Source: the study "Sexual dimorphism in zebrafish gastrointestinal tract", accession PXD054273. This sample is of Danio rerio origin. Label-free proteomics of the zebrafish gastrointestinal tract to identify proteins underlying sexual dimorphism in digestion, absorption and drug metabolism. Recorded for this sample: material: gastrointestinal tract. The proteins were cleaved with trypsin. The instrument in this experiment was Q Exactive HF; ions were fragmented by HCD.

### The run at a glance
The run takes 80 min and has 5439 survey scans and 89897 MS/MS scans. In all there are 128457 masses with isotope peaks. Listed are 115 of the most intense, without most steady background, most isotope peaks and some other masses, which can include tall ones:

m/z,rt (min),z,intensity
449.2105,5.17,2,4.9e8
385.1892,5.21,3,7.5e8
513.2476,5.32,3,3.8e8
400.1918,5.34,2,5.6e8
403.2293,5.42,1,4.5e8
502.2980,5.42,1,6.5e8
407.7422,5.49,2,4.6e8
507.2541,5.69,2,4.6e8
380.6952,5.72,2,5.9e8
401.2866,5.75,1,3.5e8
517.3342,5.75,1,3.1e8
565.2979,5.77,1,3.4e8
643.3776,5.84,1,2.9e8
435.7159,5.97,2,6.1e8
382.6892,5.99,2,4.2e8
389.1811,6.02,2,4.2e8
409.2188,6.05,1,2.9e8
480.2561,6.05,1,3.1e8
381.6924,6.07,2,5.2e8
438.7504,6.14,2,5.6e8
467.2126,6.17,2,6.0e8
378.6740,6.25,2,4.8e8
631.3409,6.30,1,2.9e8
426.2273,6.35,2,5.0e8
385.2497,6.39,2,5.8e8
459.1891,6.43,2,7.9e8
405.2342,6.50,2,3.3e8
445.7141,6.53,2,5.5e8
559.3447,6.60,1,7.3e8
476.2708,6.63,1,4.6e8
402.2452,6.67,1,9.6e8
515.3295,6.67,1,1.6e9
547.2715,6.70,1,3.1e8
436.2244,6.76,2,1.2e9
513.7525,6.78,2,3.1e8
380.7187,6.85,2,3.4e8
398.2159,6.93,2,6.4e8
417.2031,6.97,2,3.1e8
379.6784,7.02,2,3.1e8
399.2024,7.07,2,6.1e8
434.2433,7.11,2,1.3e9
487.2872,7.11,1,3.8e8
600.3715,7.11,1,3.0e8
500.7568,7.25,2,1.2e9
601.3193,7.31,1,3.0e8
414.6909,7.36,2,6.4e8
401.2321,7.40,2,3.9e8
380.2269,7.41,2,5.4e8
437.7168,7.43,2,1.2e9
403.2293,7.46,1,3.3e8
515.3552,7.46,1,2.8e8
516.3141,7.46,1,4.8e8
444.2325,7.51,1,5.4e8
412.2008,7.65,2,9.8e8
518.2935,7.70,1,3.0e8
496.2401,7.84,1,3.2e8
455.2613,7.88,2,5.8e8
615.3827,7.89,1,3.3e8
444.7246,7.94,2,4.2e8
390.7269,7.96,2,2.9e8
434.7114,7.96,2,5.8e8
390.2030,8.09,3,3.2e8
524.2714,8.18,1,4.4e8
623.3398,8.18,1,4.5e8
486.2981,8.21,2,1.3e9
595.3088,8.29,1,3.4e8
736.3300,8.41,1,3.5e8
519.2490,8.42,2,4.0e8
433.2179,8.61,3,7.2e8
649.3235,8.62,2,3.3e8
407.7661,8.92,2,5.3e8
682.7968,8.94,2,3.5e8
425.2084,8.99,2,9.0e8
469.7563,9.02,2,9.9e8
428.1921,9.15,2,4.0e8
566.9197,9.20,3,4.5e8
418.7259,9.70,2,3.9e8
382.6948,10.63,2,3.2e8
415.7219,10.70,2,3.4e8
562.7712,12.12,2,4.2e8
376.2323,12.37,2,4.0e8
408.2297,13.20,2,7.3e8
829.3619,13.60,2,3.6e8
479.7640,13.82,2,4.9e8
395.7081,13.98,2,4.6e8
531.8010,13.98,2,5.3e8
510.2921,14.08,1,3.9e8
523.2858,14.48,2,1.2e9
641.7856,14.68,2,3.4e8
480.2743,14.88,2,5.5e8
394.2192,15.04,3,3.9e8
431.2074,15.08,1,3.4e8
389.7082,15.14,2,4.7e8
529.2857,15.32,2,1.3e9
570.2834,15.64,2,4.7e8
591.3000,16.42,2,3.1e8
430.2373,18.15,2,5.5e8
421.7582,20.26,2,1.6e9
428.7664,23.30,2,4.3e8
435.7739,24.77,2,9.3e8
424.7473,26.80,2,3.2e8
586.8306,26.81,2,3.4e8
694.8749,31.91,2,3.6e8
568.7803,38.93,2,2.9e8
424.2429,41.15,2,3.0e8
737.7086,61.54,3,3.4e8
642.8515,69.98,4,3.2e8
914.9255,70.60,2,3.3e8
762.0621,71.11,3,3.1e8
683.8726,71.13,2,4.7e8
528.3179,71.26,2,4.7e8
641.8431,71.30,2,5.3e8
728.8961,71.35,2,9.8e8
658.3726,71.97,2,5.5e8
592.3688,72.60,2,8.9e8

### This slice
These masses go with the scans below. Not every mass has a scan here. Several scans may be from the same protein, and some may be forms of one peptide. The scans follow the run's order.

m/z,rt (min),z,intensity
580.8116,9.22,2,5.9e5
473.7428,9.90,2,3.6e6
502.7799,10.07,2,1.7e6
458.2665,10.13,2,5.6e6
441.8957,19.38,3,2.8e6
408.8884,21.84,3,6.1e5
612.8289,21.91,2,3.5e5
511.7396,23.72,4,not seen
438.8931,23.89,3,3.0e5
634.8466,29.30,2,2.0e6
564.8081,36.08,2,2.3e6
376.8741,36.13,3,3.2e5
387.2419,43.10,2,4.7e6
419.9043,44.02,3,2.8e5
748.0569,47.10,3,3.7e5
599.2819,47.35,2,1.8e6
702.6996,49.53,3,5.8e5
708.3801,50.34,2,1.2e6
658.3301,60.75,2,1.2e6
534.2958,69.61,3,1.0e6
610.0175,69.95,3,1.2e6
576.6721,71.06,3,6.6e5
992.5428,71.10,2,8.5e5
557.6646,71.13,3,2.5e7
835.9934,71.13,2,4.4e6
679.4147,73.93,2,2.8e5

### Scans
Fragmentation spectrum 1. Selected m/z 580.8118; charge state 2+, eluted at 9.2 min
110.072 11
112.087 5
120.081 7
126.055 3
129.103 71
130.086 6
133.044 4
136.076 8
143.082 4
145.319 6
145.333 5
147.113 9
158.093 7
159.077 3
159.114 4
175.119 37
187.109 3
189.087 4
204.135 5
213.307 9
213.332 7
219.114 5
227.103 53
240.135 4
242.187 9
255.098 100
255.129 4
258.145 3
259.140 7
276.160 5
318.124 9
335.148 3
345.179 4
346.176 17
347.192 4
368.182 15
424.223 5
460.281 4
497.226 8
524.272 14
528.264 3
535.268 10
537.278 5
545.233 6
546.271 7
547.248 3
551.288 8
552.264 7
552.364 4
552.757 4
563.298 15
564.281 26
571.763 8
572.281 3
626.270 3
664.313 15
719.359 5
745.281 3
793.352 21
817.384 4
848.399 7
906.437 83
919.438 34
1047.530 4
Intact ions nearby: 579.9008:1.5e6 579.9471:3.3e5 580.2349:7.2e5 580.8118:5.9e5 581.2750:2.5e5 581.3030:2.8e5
Possible sequences:
1. LKAEGSDLAEK (prob. 0.90)
Source protein: Dolichyl-diphosphooligosaccharide--protein glycosyltransferase subunit 1 (rpn1, Q8AYB9)
Peak annotations:
| m/z | ion |
|---|---|
| 129.103 | y1-H2O+ |
| 130.086 | y1-NH3+ |
| 147.113 | y1+ |
| 242.187 | b2+ |
| 258.145 | y2-H2O+ |
| 276.160 | y2+ |
| 347.192 | y3+ |
| 460.281 | y4+ |
| 524.272 | y10++ |
| 719.359 | y7+ |
| 848.399 | y8+ |
| 919.438 | y9+ |
| 1047.530 | y10+ |

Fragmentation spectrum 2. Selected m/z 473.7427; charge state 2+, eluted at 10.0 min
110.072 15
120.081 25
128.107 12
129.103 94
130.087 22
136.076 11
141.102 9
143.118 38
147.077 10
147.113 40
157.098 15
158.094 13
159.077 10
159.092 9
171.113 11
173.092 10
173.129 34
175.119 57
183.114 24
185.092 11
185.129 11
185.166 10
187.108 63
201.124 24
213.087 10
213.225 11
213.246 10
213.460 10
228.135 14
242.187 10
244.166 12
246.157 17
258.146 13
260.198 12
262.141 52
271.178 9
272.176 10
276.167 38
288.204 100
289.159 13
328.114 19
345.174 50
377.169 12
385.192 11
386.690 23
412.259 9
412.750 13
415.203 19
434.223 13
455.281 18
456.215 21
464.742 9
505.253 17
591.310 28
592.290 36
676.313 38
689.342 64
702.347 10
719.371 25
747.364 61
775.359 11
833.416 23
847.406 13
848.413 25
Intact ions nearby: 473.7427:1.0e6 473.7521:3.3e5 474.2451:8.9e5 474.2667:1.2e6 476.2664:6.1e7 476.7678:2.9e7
Possible sequences:
1. VGTPSAVC[+57.0215]R (prob. 0.99)
Source protein: Dihydropyrimidinase (dpys, B1H1J6)
Peak annotations:
| m/z | ion |
|---|---|
| 129.103 | a2+ |
| 157.098 | b2+ |
| 158.094 | y1-NH3+ |
| 175.119 | y1+ |
| 258.146 | b3+ |
| 345.174 | y6++ |
| 386.690 | y7-H2O++ |
| 415.203 | y8-H2O++ |
| 434.223 | y3+ |
| 464.742 | prec-H2O++ |
| 505.253 | y4+ |
| 592.290 | y5+ |
| 689.342 | y6+ |
| 847.406 | y8+ |

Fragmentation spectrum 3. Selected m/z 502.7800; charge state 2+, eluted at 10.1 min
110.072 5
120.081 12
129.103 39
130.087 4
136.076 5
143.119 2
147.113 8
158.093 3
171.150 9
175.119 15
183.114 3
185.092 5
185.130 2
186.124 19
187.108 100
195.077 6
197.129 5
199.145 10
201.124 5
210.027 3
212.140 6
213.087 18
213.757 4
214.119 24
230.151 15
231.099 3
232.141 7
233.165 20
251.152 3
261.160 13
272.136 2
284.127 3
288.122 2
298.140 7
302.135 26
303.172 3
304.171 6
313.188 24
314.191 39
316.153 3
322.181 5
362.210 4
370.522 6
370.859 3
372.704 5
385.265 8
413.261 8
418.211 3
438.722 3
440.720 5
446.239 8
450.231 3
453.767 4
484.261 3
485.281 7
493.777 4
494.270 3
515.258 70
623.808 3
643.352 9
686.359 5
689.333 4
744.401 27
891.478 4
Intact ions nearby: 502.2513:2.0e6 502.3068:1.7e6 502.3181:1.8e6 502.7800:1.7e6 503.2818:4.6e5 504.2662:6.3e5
Possible sequences:
1. LFTKPGEGR (prob. 0.99)
Source protein: Dihydropyrimidinase (dpys, B1H1J6)
Peak annotations:
| m/z | ion |
|---|---|
| 120.081 | imm. F |
| 158.093 | y1-NH3+ |
| 175.119 | y1+ |
| 232.141 | y2+ |
| 233.165 | a2+ |
| 261.160 | b2+ |
| 284.127 | int(PGE) |
| 322.181 | y6++ |
| 362.210 | b3+ |
| 372.704 | y7++ |
| 418.211 | y4+ |
| 446.239 | y8++ |
| 493.777 | prec-H2O++ |
| 494.270 | prec-NH3++ |
| 515.258 | y5+ |
| 643.352 | y6+ |
| 744.401 | y7+ |
| 891.478 | y8+ |

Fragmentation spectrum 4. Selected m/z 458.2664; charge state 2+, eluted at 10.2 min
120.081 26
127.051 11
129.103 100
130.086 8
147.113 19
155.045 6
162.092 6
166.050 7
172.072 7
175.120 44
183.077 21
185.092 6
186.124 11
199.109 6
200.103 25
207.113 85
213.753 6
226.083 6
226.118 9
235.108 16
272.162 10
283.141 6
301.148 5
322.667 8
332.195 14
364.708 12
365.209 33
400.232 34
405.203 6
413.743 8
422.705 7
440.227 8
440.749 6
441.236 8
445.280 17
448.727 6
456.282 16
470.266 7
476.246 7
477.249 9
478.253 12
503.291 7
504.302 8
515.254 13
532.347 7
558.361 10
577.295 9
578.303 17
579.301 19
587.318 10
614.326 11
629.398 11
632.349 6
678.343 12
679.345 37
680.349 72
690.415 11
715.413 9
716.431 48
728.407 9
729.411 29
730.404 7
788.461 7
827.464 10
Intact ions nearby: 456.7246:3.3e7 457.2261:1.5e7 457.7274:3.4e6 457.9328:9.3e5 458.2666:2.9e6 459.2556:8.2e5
Possible sequences:
1. AQSAIINAK (prob. 0.99)
Source protein: Ribokinase (rbks, Q6IQD5)
Peak annotations:
| m/z | ion |
|---|---|
| 129.103 | y1-H2O+ |
| 130.086 | y1-NH3+ |
| 147.113 | y1+ |
| 183.077 | b2-NH3+ |
| 200.103 | b2+ |
| 332.195 | y3+ |
| 413.743 | y8-H2O++ |
| 445.280 | y4+ |
| 558.361 | y5+ |
| 629.398 | y6+ |
| 716.431 | y7+ |
| 827.464 | y8-NH3+ |

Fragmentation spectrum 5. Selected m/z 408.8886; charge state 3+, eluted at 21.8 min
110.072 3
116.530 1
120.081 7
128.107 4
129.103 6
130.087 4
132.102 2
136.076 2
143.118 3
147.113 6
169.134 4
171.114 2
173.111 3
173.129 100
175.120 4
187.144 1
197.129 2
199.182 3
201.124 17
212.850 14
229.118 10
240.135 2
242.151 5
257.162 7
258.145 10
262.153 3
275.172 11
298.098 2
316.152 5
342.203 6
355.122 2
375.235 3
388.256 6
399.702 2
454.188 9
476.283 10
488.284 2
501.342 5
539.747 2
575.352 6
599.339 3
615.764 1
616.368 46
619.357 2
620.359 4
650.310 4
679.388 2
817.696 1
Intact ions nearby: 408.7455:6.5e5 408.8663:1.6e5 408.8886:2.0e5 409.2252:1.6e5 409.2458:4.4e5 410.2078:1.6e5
Possible sequences:
1. C[+57.0215]HGVPVVTISR (prob. 0.90)
Source protein: Dihydropyrimidinase (dpys, B1H1J6)
Peak annotations:
| m/z | ion |
|---|---|
| 110.072 | imm. H |
| 175.120 | y1+ |
| 262.153 | y2+ |
| 298.098 | b2+ |
| 355.122 | b3+ |
| 375.235 | y3+ |
| 454.188 | b4+ |
| 476.283 | y4+ |
| 575.352 | y5+ |
| 650.310 | b6+ |

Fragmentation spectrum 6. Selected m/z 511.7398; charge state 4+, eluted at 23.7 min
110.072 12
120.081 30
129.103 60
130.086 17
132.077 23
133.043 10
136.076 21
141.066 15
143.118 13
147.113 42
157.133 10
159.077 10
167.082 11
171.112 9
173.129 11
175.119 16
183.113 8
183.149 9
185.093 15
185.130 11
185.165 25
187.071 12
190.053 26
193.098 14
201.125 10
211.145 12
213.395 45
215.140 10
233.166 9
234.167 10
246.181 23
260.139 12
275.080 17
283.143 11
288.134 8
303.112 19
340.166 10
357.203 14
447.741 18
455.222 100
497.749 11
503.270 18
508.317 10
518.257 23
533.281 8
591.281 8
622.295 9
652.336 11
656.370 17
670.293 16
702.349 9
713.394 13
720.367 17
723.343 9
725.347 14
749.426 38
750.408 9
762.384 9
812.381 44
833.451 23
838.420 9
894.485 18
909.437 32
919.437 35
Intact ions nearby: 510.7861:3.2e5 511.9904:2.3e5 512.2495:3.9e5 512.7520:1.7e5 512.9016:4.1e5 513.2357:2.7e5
Possible sequences: no peptide assigned

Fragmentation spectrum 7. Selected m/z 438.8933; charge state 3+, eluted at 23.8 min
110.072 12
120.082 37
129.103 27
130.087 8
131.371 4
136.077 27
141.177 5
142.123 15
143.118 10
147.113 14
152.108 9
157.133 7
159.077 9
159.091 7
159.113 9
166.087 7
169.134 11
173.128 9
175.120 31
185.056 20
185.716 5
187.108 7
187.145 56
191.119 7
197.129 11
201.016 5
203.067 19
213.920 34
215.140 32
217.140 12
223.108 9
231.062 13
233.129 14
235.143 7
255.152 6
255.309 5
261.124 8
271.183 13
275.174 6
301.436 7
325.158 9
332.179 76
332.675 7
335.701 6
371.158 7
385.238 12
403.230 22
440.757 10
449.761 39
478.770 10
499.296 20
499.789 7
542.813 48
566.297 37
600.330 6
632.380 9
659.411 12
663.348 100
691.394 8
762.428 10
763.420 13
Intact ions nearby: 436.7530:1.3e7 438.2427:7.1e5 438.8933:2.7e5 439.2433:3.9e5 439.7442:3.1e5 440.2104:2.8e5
Possible sequences:
1. DDSVEVEIRPR (prob. 0.99)
Source protein: Dolichyl-diphosphooligosaccharide--protein glycosyltransferase subunit 1 (rpn1, Q8AYB9)
Peak annotations:
| m/z | ion |
|---|---|
| 175.120 | y1+ |
| 203.067 | a2+ |
| 231.062 | b2+ |
| 271.183 | y4++ |
| 385.238 | y6++ |
| 440.757 | y7-H2O++ |
| 449.761 | y7++ |
| 499.296 | y8++ |
| 542.813 | y9++ |
| 600.330 | y10++ |

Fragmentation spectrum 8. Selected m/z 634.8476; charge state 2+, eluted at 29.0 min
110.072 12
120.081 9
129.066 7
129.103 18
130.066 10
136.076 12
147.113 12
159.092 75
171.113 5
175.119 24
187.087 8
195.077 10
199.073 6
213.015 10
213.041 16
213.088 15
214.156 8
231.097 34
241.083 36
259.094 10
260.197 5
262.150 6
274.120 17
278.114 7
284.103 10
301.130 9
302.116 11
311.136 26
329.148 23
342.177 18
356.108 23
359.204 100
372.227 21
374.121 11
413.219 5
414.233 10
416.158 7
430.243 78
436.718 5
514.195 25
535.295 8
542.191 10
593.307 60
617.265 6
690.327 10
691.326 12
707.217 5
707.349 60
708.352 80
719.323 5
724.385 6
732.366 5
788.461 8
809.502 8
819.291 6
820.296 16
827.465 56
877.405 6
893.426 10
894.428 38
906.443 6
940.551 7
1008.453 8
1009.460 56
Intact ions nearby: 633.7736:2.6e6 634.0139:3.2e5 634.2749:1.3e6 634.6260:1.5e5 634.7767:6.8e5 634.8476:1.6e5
Possible sequences:
1. EAQLPSSLAPGAK (prob. 0.55)
2. another sequence or form (prob. 0.45)
Source protein: Dolichyl-diphosphooligosaccharide--protein glycosyltransferase subunit 1 (rpn1, Q8AYB9), if the peptide is right
Peak annotations:
| m/z | ion |
|---|---|
| 129.103 | y1-H2O+ |
| 147.113 | y1+ |
| 311.136 | b3-H2O+ |
| 329.148 | b3+ |
| 372.227 | y4+ |
| 414.233 | y9++ |
| 827.465 | y9+ |
| 940.551 | y10+ |

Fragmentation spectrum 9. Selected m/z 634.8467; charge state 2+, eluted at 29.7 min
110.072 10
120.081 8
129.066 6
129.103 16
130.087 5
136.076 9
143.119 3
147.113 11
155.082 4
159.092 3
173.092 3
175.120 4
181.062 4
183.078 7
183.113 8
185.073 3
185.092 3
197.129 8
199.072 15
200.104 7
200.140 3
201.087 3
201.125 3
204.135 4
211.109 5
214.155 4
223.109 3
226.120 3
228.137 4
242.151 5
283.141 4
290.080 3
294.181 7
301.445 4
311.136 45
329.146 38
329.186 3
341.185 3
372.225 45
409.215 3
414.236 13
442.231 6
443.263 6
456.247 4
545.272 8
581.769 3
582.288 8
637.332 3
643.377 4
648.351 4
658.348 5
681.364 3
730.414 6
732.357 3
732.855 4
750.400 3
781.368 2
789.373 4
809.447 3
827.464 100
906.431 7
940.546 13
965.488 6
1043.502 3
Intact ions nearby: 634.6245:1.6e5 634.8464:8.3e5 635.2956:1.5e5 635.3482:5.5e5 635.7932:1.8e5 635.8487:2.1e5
Possible sequences:
1. EAQLPSSLAPGAK (prob. 0.99)
Source protein: Dolichyl-diphosphooligosaccharide--protein glycosyltransferase subunit 1 (rpn1, Q8AYB9)
Peak annotations:
| m/z | ion |
|---|---|
| 129.066 | int(GA) |
| 129.103 | y1-H2O+ |
| 130.087 | y1-NH3+ |
| 147.113 | y1+ |
| 155.082 | int(PG) |
| 173.092 | a2+ |
| 183.078 | b2-H2O+ |
| 185.092 | int(PS) |
| 200.104 | int(AQ) |
| 200.140 | y2-H2O+ |
| 201.087 | b2+ |
| 201.125 | y2-NH3+ |
| 214.155 | int(QL-CO) |
| 226.120 | int(APG) |
| 242.151 | int(QL) |
| 311.136 | b3-H2O+ |
| 329.146 | b3+ |
| 372.225 | y4+ |
| 414.236 | y9++ |
| 442.231 | b4+ |
| 443.263 | y5+ |
| 456.247 | int(PSSLA) |
| 643.377 | y7+ |
| 730.414 | y8+ |
| 809.447 | y9-H2O+ |
| 827.464 | y9+ |
| 940.546 | y10+ |

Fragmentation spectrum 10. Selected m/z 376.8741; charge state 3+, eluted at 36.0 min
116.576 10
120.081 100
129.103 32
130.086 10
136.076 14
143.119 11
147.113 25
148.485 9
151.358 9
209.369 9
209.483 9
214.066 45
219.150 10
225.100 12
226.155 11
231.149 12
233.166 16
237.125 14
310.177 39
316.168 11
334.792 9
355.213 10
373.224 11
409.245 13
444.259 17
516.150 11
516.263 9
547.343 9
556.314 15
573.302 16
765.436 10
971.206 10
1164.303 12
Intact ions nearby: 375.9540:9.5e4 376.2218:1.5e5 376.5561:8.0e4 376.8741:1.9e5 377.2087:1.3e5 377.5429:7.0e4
Possible sequences:
1. KPFAEFVYK (prob. 0.99)
Source protein: Dihydropyrimidinase (dpys, B1H1J6)
Peak annotations:
| m/z | ion |
|---|---|
| 120.081 | imm. F |
| 129.103 | y1-H2O+ |
| 130.086 | y1-NH3+ |
| 136.076 | imm. Y |
| 147.113 | y1+ |
| 226.155 | b2+ |
| 310.177 | y2+ |
| 316.168 | int(PFA) |
| 355.213 | b3-H2O+ |
| 373.224 | b3+ |
| 409.245 | y3+ |
| 444.259 | b4+ |
| 556.314 | y4+ |
| 573.302 | b5+ |

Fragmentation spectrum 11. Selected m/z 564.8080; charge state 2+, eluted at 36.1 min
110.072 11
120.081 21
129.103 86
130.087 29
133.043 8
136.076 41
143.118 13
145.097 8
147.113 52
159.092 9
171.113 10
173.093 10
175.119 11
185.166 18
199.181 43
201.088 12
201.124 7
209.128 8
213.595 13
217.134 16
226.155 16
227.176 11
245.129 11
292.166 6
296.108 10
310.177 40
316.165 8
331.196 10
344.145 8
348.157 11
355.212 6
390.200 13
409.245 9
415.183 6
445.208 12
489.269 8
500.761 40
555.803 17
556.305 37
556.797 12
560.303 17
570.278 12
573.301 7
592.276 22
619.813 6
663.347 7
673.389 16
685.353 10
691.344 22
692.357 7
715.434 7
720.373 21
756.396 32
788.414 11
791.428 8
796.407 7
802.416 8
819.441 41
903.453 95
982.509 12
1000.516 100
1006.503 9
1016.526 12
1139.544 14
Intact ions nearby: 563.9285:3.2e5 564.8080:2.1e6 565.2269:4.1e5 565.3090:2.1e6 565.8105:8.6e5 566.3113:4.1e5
The same neutral mass as scan 10, at another charge and at about the same time. Recurring here: that scan's b2+, b5+, y1+, y2+ and y3+.
Possible sequences:
1. KPFAEFVYK (prob. 0.99)
Source protein: Dihydropyrimidinase (dpys, B1H1J6)
Peak annotations:
| m/z | ion |
|---|---|
| 120.081 | imm. F |
| 129.103 | y1-H2O+ |
| 130.087 | y1-NH3+ |
| 136.076 | imm. Y |
| 147.113 | y1+ |
| 173.093 | int(AE-CO) |
| 201.088 | int(AE) |
| 209.128 | b2-NH3+ |
| 217.134 | int(PF-CO) |
| 226.155 | b2+ |
| 245.129 | int(PF) |
| 292.166 | y2-H2O+ |
| 310.177 | y2+ |
| 316.165 | int(PFA) |
| 348.157 | int(FAE) |
| 355.212 | b3-H2O+ |
| 409.245 | y3+ |
| 445.208 | int(PFAE) |
| 500.761 | y8++ |
| 555.803 | prec-H2O++ |
| 573.301 | b5+ |
| 592.276 | int(PFAEF) |
| 685.353 | y5+ |
| 691.344 | int(PFAEFV) |
| 720.373 | b6+ |
| 756.396 | y6+ |
| 802.416 | b7-NH3+ |
| 819.441 | b7+ |
| 982.509 | b8+ |
| 1000.516 | y8+ |
Probable second peptide in the scan: LLDDIAVNEK (2+), giving b2+ 227.176, y3+ 390.200, y4+ 489.269, y5+ 560.303, y6+ 673.389, y7+ 788.414, y9+ 1016.526

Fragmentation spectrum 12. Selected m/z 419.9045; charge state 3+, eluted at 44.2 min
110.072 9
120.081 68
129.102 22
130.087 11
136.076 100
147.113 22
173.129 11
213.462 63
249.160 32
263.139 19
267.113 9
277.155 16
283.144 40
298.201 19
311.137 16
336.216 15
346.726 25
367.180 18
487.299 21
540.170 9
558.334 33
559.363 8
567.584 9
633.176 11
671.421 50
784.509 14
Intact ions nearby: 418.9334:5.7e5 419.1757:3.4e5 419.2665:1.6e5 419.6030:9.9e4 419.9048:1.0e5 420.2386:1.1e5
Possible sequences:
1. YFYILASKPR (prob. 0.99)
Source protein: Si:ch211-93g23.2 (si:ch211-93g23.2, B7ZD59)
Peak annotations:
| m/z | ion |
|---|---|
| 120.081 | imm. F |
| 136.076 | imm. Y |
| 249.160 | int(YI-CO) |
| 277.155 | int(YI) |
| 283.144 | a2+ |
| 311.137 | b2+ |
| 336.216 | y6++ |
| 487.299 | y4+ |
| 558.334 | y5+ |
| 671.421 | y6+ |
| 784.509 | y7+ |

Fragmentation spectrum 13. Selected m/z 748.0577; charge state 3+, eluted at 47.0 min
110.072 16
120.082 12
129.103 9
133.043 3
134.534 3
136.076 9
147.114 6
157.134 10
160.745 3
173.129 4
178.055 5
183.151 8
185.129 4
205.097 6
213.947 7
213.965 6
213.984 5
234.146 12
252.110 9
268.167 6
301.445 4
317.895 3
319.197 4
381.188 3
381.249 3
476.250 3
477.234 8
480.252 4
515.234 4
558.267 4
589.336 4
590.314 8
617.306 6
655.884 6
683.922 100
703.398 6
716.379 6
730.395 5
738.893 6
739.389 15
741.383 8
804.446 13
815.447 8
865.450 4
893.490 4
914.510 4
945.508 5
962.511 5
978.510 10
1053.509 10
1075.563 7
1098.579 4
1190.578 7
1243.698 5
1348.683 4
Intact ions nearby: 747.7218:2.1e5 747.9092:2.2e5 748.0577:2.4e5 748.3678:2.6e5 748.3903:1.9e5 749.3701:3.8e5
Possible sequences:
1. AITIAHATNC[+57.0215]PLYVVHVM[+15.9949]SK isolated at M+1 (prob. 0.99)
Source protein: Dihydropyrimidinase (dpys, B1H1J6)
Peak annotations:
| m/z | ion |
|---|---|
| 110.072 | imm. H |
| 129.103 | y1-H2O+ |
| 133.043 | imm. C(cam) |
| 136.076 | imm. Y |
| 147.114 | y1+ |
| 157.134 | a2+ |
| 185.129 | b2+ |
| 234.146 | y2+ |
| 268.167 | b3-H2O+ |
| 381.188 | y3+ |
| 381.249 | b4-H2O+ |
| 480.252 | y4+ |
| 617.306 | y5+ |
| 716.379 | y6+ |
| 815.447 | y7+ |
| 893.490 | b9+ |
| 914.510 | y8-CH4SO+ |
| 978.510 | y8+ |
| 1053.509 | b10+ |
| 1348.683 | y11+ |

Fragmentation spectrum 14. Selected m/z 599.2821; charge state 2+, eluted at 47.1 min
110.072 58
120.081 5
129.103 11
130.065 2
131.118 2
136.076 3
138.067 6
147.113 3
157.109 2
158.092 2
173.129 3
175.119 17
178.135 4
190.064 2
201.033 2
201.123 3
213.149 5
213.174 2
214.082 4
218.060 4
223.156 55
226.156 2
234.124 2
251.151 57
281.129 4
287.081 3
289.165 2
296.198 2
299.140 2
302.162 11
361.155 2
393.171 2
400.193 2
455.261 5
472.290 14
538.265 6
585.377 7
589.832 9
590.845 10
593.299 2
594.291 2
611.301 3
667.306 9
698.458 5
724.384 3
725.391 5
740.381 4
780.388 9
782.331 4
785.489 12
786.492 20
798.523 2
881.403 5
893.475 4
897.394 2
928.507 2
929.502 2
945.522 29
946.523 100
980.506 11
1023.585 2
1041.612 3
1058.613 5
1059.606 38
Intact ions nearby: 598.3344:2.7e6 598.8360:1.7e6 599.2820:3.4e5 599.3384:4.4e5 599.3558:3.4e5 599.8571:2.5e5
Possible sequences:
1. GC[+57.0215]SLLEAYER (prob. 0.90)
Source protein: Dihydropyrimidinase (dpys, B1H1J6)
Peak annotations:
| m/z | ion |
|---|---|
| 136.076 | imm. Y |
| 157.109 | y1-H2O+ |
| 158.092 | y1-NH3+ |
| 175.119 | y1+ |
| 190.064 | a2+ |
| 218.060 | b2+ |
| 287.081 | b3-H2O+ |
| 538.265 | y4+ |
| 667.306 | y5+ |
| 780.388 | y6+ |
| 893.475 | y7+ |
| 980.506 | y8+ |

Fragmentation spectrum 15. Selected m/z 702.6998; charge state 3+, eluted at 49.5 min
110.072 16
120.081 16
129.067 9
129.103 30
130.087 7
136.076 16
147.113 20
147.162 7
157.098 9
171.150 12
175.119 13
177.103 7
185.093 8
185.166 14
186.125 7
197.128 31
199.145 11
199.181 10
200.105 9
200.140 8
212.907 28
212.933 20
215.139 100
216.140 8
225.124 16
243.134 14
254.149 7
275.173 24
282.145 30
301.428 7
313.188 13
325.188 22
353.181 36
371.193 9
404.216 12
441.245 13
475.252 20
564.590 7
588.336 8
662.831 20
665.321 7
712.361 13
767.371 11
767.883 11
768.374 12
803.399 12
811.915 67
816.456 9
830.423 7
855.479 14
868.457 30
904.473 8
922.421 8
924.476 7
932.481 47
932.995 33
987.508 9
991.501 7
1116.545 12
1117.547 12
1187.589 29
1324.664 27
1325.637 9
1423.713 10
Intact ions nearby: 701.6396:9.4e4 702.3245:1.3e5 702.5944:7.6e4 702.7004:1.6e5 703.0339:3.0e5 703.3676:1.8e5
Possible sequences:
1. EIGAIAQVHAENGDLIAEGAK (prob. 0.99)
Source protein: Dihydropyrimidinase (dpys, B1H1J6)
Peak annotations:
| m/z | ion |
|---|---|
| 110.072 | imm. H |
| 129.067 | int(GA) |
| 129.103 | y1-H2O+ |
| 130.087 | y1-NH3+ |
| 147.113 | y1+ |
| 200.105 | int(AQ) |
| 200.140 | y2-H2O+ |
| 215.139 | a2+ |
| 225.124 | b2-H2O+ |
| 243.134 | b2+ |
| 275.173 | y3+ |
| 282.145 | b3-H2O+ |
| 313.188 | int(IAQ) |
| 353.181 | b4-H2O+ |
| 371.193 | b4+ |
| 404.216 | y4+ |
| 475.252 | y5+ |
| 588.336 | y6+ |
| 662.831 | y13++ |
| 712.361 | y14++ |
| 767.883 | y15-NH3++ |
| 803.399 | y16-NH3++ |
| 811.915 | y16++ |
| 816.456 | y8+ |
| 868.457 | y17++ |
| 932.481 | y19++ |
| 987.508 | y10+ |
| 1116.545 | y11+ |
| 1117.547 | y11+ M+1 |
| 1187.589 | y12+ |
| 1324.664 | y13+ |
| 1423.713 | y14+ |

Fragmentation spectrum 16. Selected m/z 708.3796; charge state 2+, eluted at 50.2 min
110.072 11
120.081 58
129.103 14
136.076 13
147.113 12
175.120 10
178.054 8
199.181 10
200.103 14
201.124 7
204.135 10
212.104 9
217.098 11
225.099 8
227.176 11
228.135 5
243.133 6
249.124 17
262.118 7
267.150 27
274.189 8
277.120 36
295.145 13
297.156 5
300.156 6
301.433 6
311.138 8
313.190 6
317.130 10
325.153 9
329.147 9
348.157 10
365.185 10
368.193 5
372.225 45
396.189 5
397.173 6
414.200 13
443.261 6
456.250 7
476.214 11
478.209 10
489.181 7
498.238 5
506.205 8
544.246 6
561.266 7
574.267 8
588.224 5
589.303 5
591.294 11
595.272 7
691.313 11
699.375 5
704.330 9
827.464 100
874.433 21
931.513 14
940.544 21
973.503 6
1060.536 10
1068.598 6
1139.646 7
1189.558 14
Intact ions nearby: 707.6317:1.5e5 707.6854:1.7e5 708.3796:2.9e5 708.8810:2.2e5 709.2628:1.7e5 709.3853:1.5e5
Against scan 9, the neutral mass is about 147.07 Da heavier. Recurring here: scan 9's y1+, y4+, y5+, y9+ and y10+. Shifted by that mass: that scan's b2+ to 348.157 (b3+ here), b3+ to 476.214 (b4+ here), b4+ to 589.303 (b5+ here).
Possible sequences:
1. FEAQLPSSLAPGAK (prob. 0.99)
Source protein: Dolichyl-diphosphooligosaccharide--protein glycosyltransferase subunit 1 (rpn1, Q8AYB9)
Peak annotations:
| m/z | ion |
|---|---|
| 120.081 | imm. F |
| 129.103 | y1-H2O+ |
| 147.113 | y1+ |
| 200.103 | int(AQ) |
| 201.124 | y2-NH3+ |
| 249.124 | a2+ |
| 277.120 | b2+ |
| 297.156 | int(APGA) |
| 311.138 | int(EAQ-H2O) |
| 313.190 | y7-H2O++ |
| 329.147 | int(EAQ) |
| 348.157 | b3+ |
| 372.225 | y4+ |
| 443.261 | y5+ |
| 456.250 | int(PSSLA) |
| 476.214 | b4+ |
| 589.303 | b5+ |
| 699.375 | prec-H2O++ |
| 827.464 | y9+ |
| 940.544 | y10+ |
| 973.503 | b9+ |
| 1068.598 | y11+ |
| 1139.646 | y12+ |

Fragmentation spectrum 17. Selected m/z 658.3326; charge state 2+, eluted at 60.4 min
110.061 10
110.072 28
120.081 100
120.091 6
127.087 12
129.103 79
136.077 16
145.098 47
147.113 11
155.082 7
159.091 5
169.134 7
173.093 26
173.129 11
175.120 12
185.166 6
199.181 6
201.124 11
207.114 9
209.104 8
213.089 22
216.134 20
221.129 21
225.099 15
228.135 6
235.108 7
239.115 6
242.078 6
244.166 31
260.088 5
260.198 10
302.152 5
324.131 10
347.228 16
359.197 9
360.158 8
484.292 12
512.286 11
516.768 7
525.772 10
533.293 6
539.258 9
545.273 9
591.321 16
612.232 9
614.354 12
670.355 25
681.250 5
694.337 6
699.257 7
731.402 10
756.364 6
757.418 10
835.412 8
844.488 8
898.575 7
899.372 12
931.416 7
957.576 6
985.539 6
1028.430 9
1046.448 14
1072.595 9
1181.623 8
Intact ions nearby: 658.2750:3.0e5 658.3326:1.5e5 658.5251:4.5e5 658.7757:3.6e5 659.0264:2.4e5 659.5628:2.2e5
Possible sequences:
1. GSDADLVIWDPK (prob. 0.90)
Source protein: Dihydropyrimidinase (dpys, B1H1J6)
Peak annotations:
| m/z | ion |
|---|---|
| 129.103 | y1-H2O+ |
| 147.113 | y1+ |
| 159.091 | imm. W |
| 242.078 | b3-H2O+ |
| 244.166 | y2+ |
| 260.088 | b3+ |
| 359.197 | y3+ |
| 545.273 | y4+ |
| 757.418 | y6+ |
| 985.539 | y8+ |

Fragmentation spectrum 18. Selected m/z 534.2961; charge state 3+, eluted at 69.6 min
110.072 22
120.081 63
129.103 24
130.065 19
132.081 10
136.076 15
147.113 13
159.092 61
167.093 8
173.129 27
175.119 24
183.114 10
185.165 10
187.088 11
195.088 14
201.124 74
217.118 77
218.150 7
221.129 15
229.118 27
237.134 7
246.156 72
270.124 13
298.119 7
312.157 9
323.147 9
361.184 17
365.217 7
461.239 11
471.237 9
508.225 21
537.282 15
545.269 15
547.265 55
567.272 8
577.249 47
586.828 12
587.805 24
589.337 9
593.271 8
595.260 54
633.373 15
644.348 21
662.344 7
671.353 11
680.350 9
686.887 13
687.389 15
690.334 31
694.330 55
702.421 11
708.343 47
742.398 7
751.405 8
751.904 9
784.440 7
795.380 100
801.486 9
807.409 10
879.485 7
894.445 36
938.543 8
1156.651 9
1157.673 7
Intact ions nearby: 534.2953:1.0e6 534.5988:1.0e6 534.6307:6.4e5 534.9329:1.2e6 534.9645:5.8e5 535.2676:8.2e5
Possible sequences:
1. VETVFSHVLKPFPT (prob. 0.99)
Source protein: Dolichyl-diphosphooligosaccharide--protein glycosyltransferase subunit 1 (rpn1, Q8AYB9)
Peak annotations:
| m/z | ion |
|---|---|
| 110.072 | imm. H |
| 120.081 | imm. F |
| 201.124 | a2+ |
| 217.118 | y2+ |
| 229.118 | b2+ |
| 312.157 | b3-H2O+ |
| 461.239 | y4+ |
| 471.237 | int(VFSH) |
| 586.828 | y10++ |
| 589.337 | y5+ |
| 686.887 | y12++ |
| 687.389 | y12++ M+1 |
| 702.421 | y6+ |
| 742.398 | y13-H2O++ |
| 751.405 | y13++ |
| 751.904 | y13++ M+1 |
| 801.486 | y7+ |
| 938.543 | y8+ |

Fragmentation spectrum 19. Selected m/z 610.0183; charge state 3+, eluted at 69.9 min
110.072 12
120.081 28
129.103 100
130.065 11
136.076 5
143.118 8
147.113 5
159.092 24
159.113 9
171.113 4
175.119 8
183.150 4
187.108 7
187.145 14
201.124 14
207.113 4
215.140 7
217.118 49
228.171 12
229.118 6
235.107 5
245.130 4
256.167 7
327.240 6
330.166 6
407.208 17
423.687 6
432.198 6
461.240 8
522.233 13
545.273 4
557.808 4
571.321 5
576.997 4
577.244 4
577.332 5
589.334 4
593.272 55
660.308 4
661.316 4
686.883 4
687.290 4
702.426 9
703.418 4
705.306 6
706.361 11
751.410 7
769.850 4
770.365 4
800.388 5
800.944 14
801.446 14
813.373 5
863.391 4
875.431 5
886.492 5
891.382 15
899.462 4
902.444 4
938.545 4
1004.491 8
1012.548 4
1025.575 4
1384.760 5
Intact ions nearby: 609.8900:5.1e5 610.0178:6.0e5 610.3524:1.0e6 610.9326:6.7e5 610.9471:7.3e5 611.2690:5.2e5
Relative to scan 18, the neutral mass is about 227.17 Da heavier. Shared peaks include that scan's y2+, y4+, y5+, y6+, y8+, y12++ and y13++.
Possible sequences:
1. VKVETVFSHVLKPFPT (prob. 0.99)
Source protein: Dolichyl-diphosphooligosaccharide--protein glycosyltransferase subunit 1 (rpn1, Q8AYB9)
Peak annotations:
| m/z | ion |
|---|---|
| 110.072 | imm. H |
| 120.081 | imm. F |
| 217.118 | y2+ |
| 228.171 | b2+ |
| 327.240 | b3+ |
| 330.166 | int(VET) |
| 461.240 | y4+ |
| 571.321 | y5-H2O+ |
| 576.997 | y15+++ |
| 577.332 | y15+++ M+1 |
| 589.334 | y5+ |
| 686.883 | y12++ |
| 702.426 | y6+ |
| 751.410 | y13++ |
| 800.944 | y14++ |
| 801.446 | y14++ M+1 |
| 938.545 | y8+ |
| 1025.575 | y9+ |

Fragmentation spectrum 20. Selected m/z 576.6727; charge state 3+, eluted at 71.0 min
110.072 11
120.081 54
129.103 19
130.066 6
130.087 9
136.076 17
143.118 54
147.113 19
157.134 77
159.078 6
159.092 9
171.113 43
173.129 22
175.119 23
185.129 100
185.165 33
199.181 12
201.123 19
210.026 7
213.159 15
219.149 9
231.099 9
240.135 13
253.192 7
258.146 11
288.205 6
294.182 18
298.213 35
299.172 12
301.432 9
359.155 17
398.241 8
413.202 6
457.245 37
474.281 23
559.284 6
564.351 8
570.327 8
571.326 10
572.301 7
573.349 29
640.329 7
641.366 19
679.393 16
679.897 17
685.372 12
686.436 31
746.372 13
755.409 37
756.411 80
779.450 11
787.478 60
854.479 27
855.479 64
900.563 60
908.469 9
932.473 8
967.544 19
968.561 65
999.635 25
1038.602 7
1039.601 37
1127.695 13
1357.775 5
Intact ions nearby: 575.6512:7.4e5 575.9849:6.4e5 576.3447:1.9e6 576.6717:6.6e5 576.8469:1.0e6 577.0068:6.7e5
Possible sequences:
1. VASITEQVLTLVNK[+57.0215]R (prob. 0.75)
2. another sequence or form (prob. 0.25)
Source protein: Dolichyl-diphosphooligosaccharide--protein glycosyltransferase subunit 1 (rpn1, Q8AYB9), if the peptide is right
Peak annotations:
| m/z | ion |
|---|---|
| 143.118 | a2+ |
| 171.113 | b2+ |
| 175.119 | y1+ |
| 240.135 | b3-H2O+ |
| 258.146 | b3+ |
| 359.155 | int(TEQ) |
| 474.281 | y3+ |
| 564.351 | y9++ |
| 573.349 | y4+ |
| 679.393 | y11++ |
| 679.897 | y11++ M+1 |
| 686.436 | y5+ |
| 779.450 | y13++ |
| 787.478 | y6+ |
| 900.563 | y7+ |
| 999.635 | y8+ |
| 1127.695 | y9+ |
| 1357.775 | y11+ |

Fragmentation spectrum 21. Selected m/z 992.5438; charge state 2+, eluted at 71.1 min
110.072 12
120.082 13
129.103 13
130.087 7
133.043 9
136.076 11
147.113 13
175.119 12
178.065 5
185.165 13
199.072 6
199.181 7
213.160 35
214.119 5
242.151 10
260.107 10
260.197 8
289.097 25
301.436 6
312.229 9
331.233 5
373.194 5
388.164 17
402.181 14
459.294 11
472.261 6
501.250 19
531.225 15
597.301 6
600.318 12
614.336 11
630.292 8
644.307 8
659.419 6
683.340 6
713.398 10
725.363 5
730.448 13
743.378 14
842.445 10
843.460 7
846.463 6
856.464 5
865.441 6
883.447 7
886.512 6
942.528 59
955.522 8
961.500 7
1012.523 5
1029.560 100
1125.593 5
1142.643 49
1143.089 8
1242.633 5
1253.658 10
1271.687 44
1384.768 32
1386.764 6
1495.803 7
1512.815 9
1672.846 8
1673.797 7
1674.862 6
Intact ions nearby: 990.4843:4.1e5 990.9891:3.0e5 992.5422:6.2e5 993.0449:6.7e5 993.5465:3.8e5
Possible sequences:
1. VLVC[+57.0215]QLEISPDASLQALK (prob. 0.99)
Source protein: Ribokinase (rbks, Q6IQD5)
Peak annotations:
| m/z | ion |
|---|---|
| 129.103 | y1-H2O+ |
| 130.087 | y1-NH3+ |
| 133.043 | imm. C(cam) |
| 147.113 | y1+ |
| 185.165 | a2+ |
| 213.160 | b2+ |
| 242.151 | int(QL) |
| 260.107 | int(VC[+57.0215]) |
| 260.197 | y2+ |
| 289.097 | int(C[+57.0215]Q) |
| 312.229 | b3+ |
| 331.233 | y3+ |
| 373.194 | int(LVC[+57.0215]) |
| 388.164 | int(VC[+57.0215]Q) |
| 402.181 | int(C[+57.0215]QL) |
| 459.294 | y4+ |
| 472.261 | b4+ |
| 501.250 | int(LVC[+57.0215]Q) |
| 531.225 | int(C[+57.0215]QLE) |
| 600.318 | b5+ |
| 713.398 | b6+ |
| 730.448 | y7+ |
| 842.445 | b7+ |
| 942.528 | y9+ |
| 955.522 | b8+ |
| 1012.523 | y10-NH3+ |
| 1029.560 | y10+ |
| 1142.643 | y11+ |
| 1253.658 | y12-H2O+ |
| 1271.687 | y12+ |
| 1384.768 | y13+ |
| 1495.803 | y14-NH3+ |
| 1512.815 | y14+ |
| 1672.846 | y15+ |

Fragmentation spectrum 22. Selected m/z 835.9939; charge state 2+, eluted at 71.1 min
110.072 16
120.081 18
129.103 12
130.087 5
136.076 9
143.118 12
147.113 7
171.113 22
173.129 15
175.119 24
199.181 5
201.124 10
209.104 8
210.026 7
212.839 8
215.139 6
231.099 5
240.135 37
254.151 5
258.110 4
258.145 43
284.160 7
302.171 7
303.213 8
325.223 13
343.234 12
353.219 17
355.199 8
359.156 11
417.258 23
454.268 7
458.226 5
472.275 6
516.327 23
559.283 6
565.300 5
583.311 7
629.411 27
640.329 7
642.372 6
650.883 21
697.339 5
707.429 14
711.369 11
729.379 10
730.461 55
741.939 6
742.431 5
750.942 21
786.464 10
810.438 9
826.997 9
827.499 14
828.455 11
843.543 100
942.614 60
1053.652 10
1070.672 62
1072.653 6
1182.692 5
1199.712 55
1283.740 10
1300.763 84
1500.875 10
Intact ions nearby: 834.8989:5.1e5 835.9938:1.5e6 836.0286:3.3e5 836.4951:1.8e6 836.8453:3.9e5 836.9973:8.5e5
Possible sequences:
1. VASITEQVLTLVNKR (prob. 0.99)
Source protein: Dolichyl-diphosphooligosaccharide--protein glycosyltransferase subunit 1 (rpn1, Q8AYB9)
Peak annotations:
| m/z | ion |
|---|---|
| 143.118 | a2+ |
| 171.113 | b2+ |
| 173.129 | int(SI-CO) |
| 175.119 | y1+ |
| 201.124 | int(SI) |
| 215.139 | int(IT) |
| 231.099 | int(TE) |
| 240.135 | b3-H2O+ |
| 258.110 | int(EQ) |
| 258.145 | b3+ |
| 284.160 | int(SIT-H2O) |
| 302.171 | int(SIT) |
| 303.213 | y2+ |
| 353.219 | b4-H2O+ |
| 359.156 | int(TEQ) |
| 417.258 | y3+ |
| 454.268 | b5-H2O+ |
| 458.226 | int(TEQV) |
| 472.275 | b5+ |
| 516.327 | y4+ |
| 583.311 | b6-H2O+ |
| 629.411 | y5+ |
| 642.372 | y11-NH3++ |
| 650.883 | y11++ |
| 707.429 | y12++ |
| 711.369 | b7-H2O+ |
| 729.379 | b7+ |
| 730.461 | y6+ |
| 741.939 | y13-H2O++ |
| 742.431 | y13-NH3++ |
| 750.942 | y13++ |
| 786.464 | y14++ |
| 810.438 | b8-H2O+ |
| 826.997 | prec-H2O++ |
| 827.499 | prec-H2O++ M+1 |
| 828.455 | b8+ |
| 843.543 | y7+ |
| 942.614 | y8+ |
| 1053.652 | y9-NH3+ |
| 1070.672 | y9+ |
| 1182.692 | y10-NH3+ |
| 1199.712 | y10+ |
| 1283.740 | y11-NH3+ |
| 1300.763 | y11+ |
| 1500.875 | y13+ |

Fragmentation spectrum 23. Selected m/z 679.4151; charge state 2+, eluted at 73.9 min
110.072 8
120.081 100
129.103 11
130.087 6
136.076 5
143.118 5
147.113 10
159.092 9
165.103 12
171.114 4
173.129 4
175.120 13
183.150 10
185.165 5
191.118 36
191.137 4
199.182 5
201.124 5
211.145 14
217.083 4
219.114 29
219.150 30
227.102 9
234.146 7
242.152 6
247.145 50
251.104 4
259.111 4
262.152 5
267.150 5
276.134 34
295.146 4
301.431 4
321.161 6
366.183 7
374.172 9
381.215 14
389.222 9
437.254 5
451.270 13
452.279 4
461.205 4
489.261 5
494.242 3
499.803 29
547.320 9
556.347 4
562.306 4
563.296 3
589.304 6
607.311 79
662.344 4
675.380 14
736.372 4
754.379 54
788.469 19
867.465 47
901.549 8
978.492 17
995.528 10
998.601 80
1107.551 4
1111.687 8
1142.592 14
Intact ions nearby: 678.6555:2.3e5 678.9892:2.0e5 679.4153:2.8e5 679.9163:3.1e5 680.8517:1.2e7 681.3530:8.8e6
Possible sequences:
1. VFIPLLQSLTAR (prob. 0.99)
Source protein: Etoposide-induced protein 2.4 homolog (ei24, Q568A1)
Peak annotations:
| m/z | ion |
|---|---|
| 120.081 | imm. F |
| 175.120 | y1+ |
| 219.150 | a2+ |
| 247.145 | b2+ |
| 499.803 | y9++ |
| 547.320 | y5+ |
| 556.347 | y10++ |
| 675.380 | y6+ |
| 788.469 | y7+ |
| 901.549 | y8+ |
| 998.601 | y9+ |
| 1111.687 | y10+ |

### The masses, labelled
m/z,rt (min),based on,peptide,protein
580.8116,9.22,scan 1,LKAEGSDLAEK,rpn1
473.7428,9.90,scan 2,VGTPSAVC[+57.0215]R,dpys
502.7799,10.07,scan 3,LFTKPGEGR,dpys
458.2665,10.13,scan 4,AQSAIINAK,rbks
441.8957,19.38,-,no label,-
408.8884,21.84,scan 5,C[+57.0215]HGVPVVTISR,dpys
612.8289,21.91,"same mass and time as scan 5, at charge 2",C[+57.0215]HGVPVVTISR,dpys
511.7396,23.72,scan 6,no label,-
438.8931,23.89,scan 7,DDSVEVEIRPR,rpn1
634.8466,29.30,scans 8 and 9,EAQLPSSLAPGAK,rpn1
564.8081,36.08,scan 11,KPFAEFVYK,dpys
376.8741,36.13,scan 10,KPFAEFVYK,dpys
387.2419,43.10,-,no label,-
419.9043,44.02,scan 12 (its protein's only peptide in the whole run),YFYILASKPR,si:ch211-93g23.2 (rests on one peptide)
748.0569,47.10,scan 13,AITIAHATNC[+57.0215]PLYVVHVM[+15.9949]SK isolated at M+1,dpys
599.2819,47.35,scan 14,GC[+57.0215]SLLEAYER,dpys
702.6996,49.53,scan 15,EIGAIAQVHAENGDLIAEGAK,dpys
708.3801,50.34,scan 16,FEAQLPSSLAPGAK,rpn1
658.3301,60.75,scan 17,GSDADLVIWDPK,dpys
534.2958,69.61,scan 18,VETVFSHVLKPFPT,rpn1
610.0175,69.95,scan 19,VKVETVFSHVLKPFPT,rpn1
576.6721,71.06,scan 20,VASITEQVLTLVNK[+57.0215]R (uncertain),"rpn1, if the peptide is right"
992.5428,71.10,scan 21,VLVC[+57.0215]QLEISPDASLQALK,rbks
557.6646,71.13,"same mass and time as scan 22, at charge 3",VASITEQVLTLVNKR,rpn1
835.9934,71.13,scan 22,VASITEQVLTLVNKR,rpn1
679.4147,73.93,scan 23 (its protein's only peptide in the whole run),VFIPLLQSLTAR,ei24 (rests on one peptide)

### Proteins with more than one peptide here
- Scans 1, 7, 9, 16, 18, 19 and 22: 7 peptides of Dolichyl-diphosphooligosaccharide--protein glycosyltransferase subunit 1 (rpn1, Q8AYB9). These scans cover residues 104-117, 120-135, 300-310, 466-480 and 528-538 of its 598 residues. Scans 8 and 20 may belong here too.
- Scans 2, 3, 5, 10, 11, 13, 14, 15 and 17: 8 peptides of Dihydropyrimidinase (dpys, B1H1J6). These scans cover residues 103-112, 180-200, 229-248, 394-405, 429-439, 449-457, 462-470 and 478-486 of its 500 residues.
- Scans 4 and 21: 2 peptides of Ribokinase (rbks, Q6IQD5). These scans cover residues 128-154 of its 311 residues.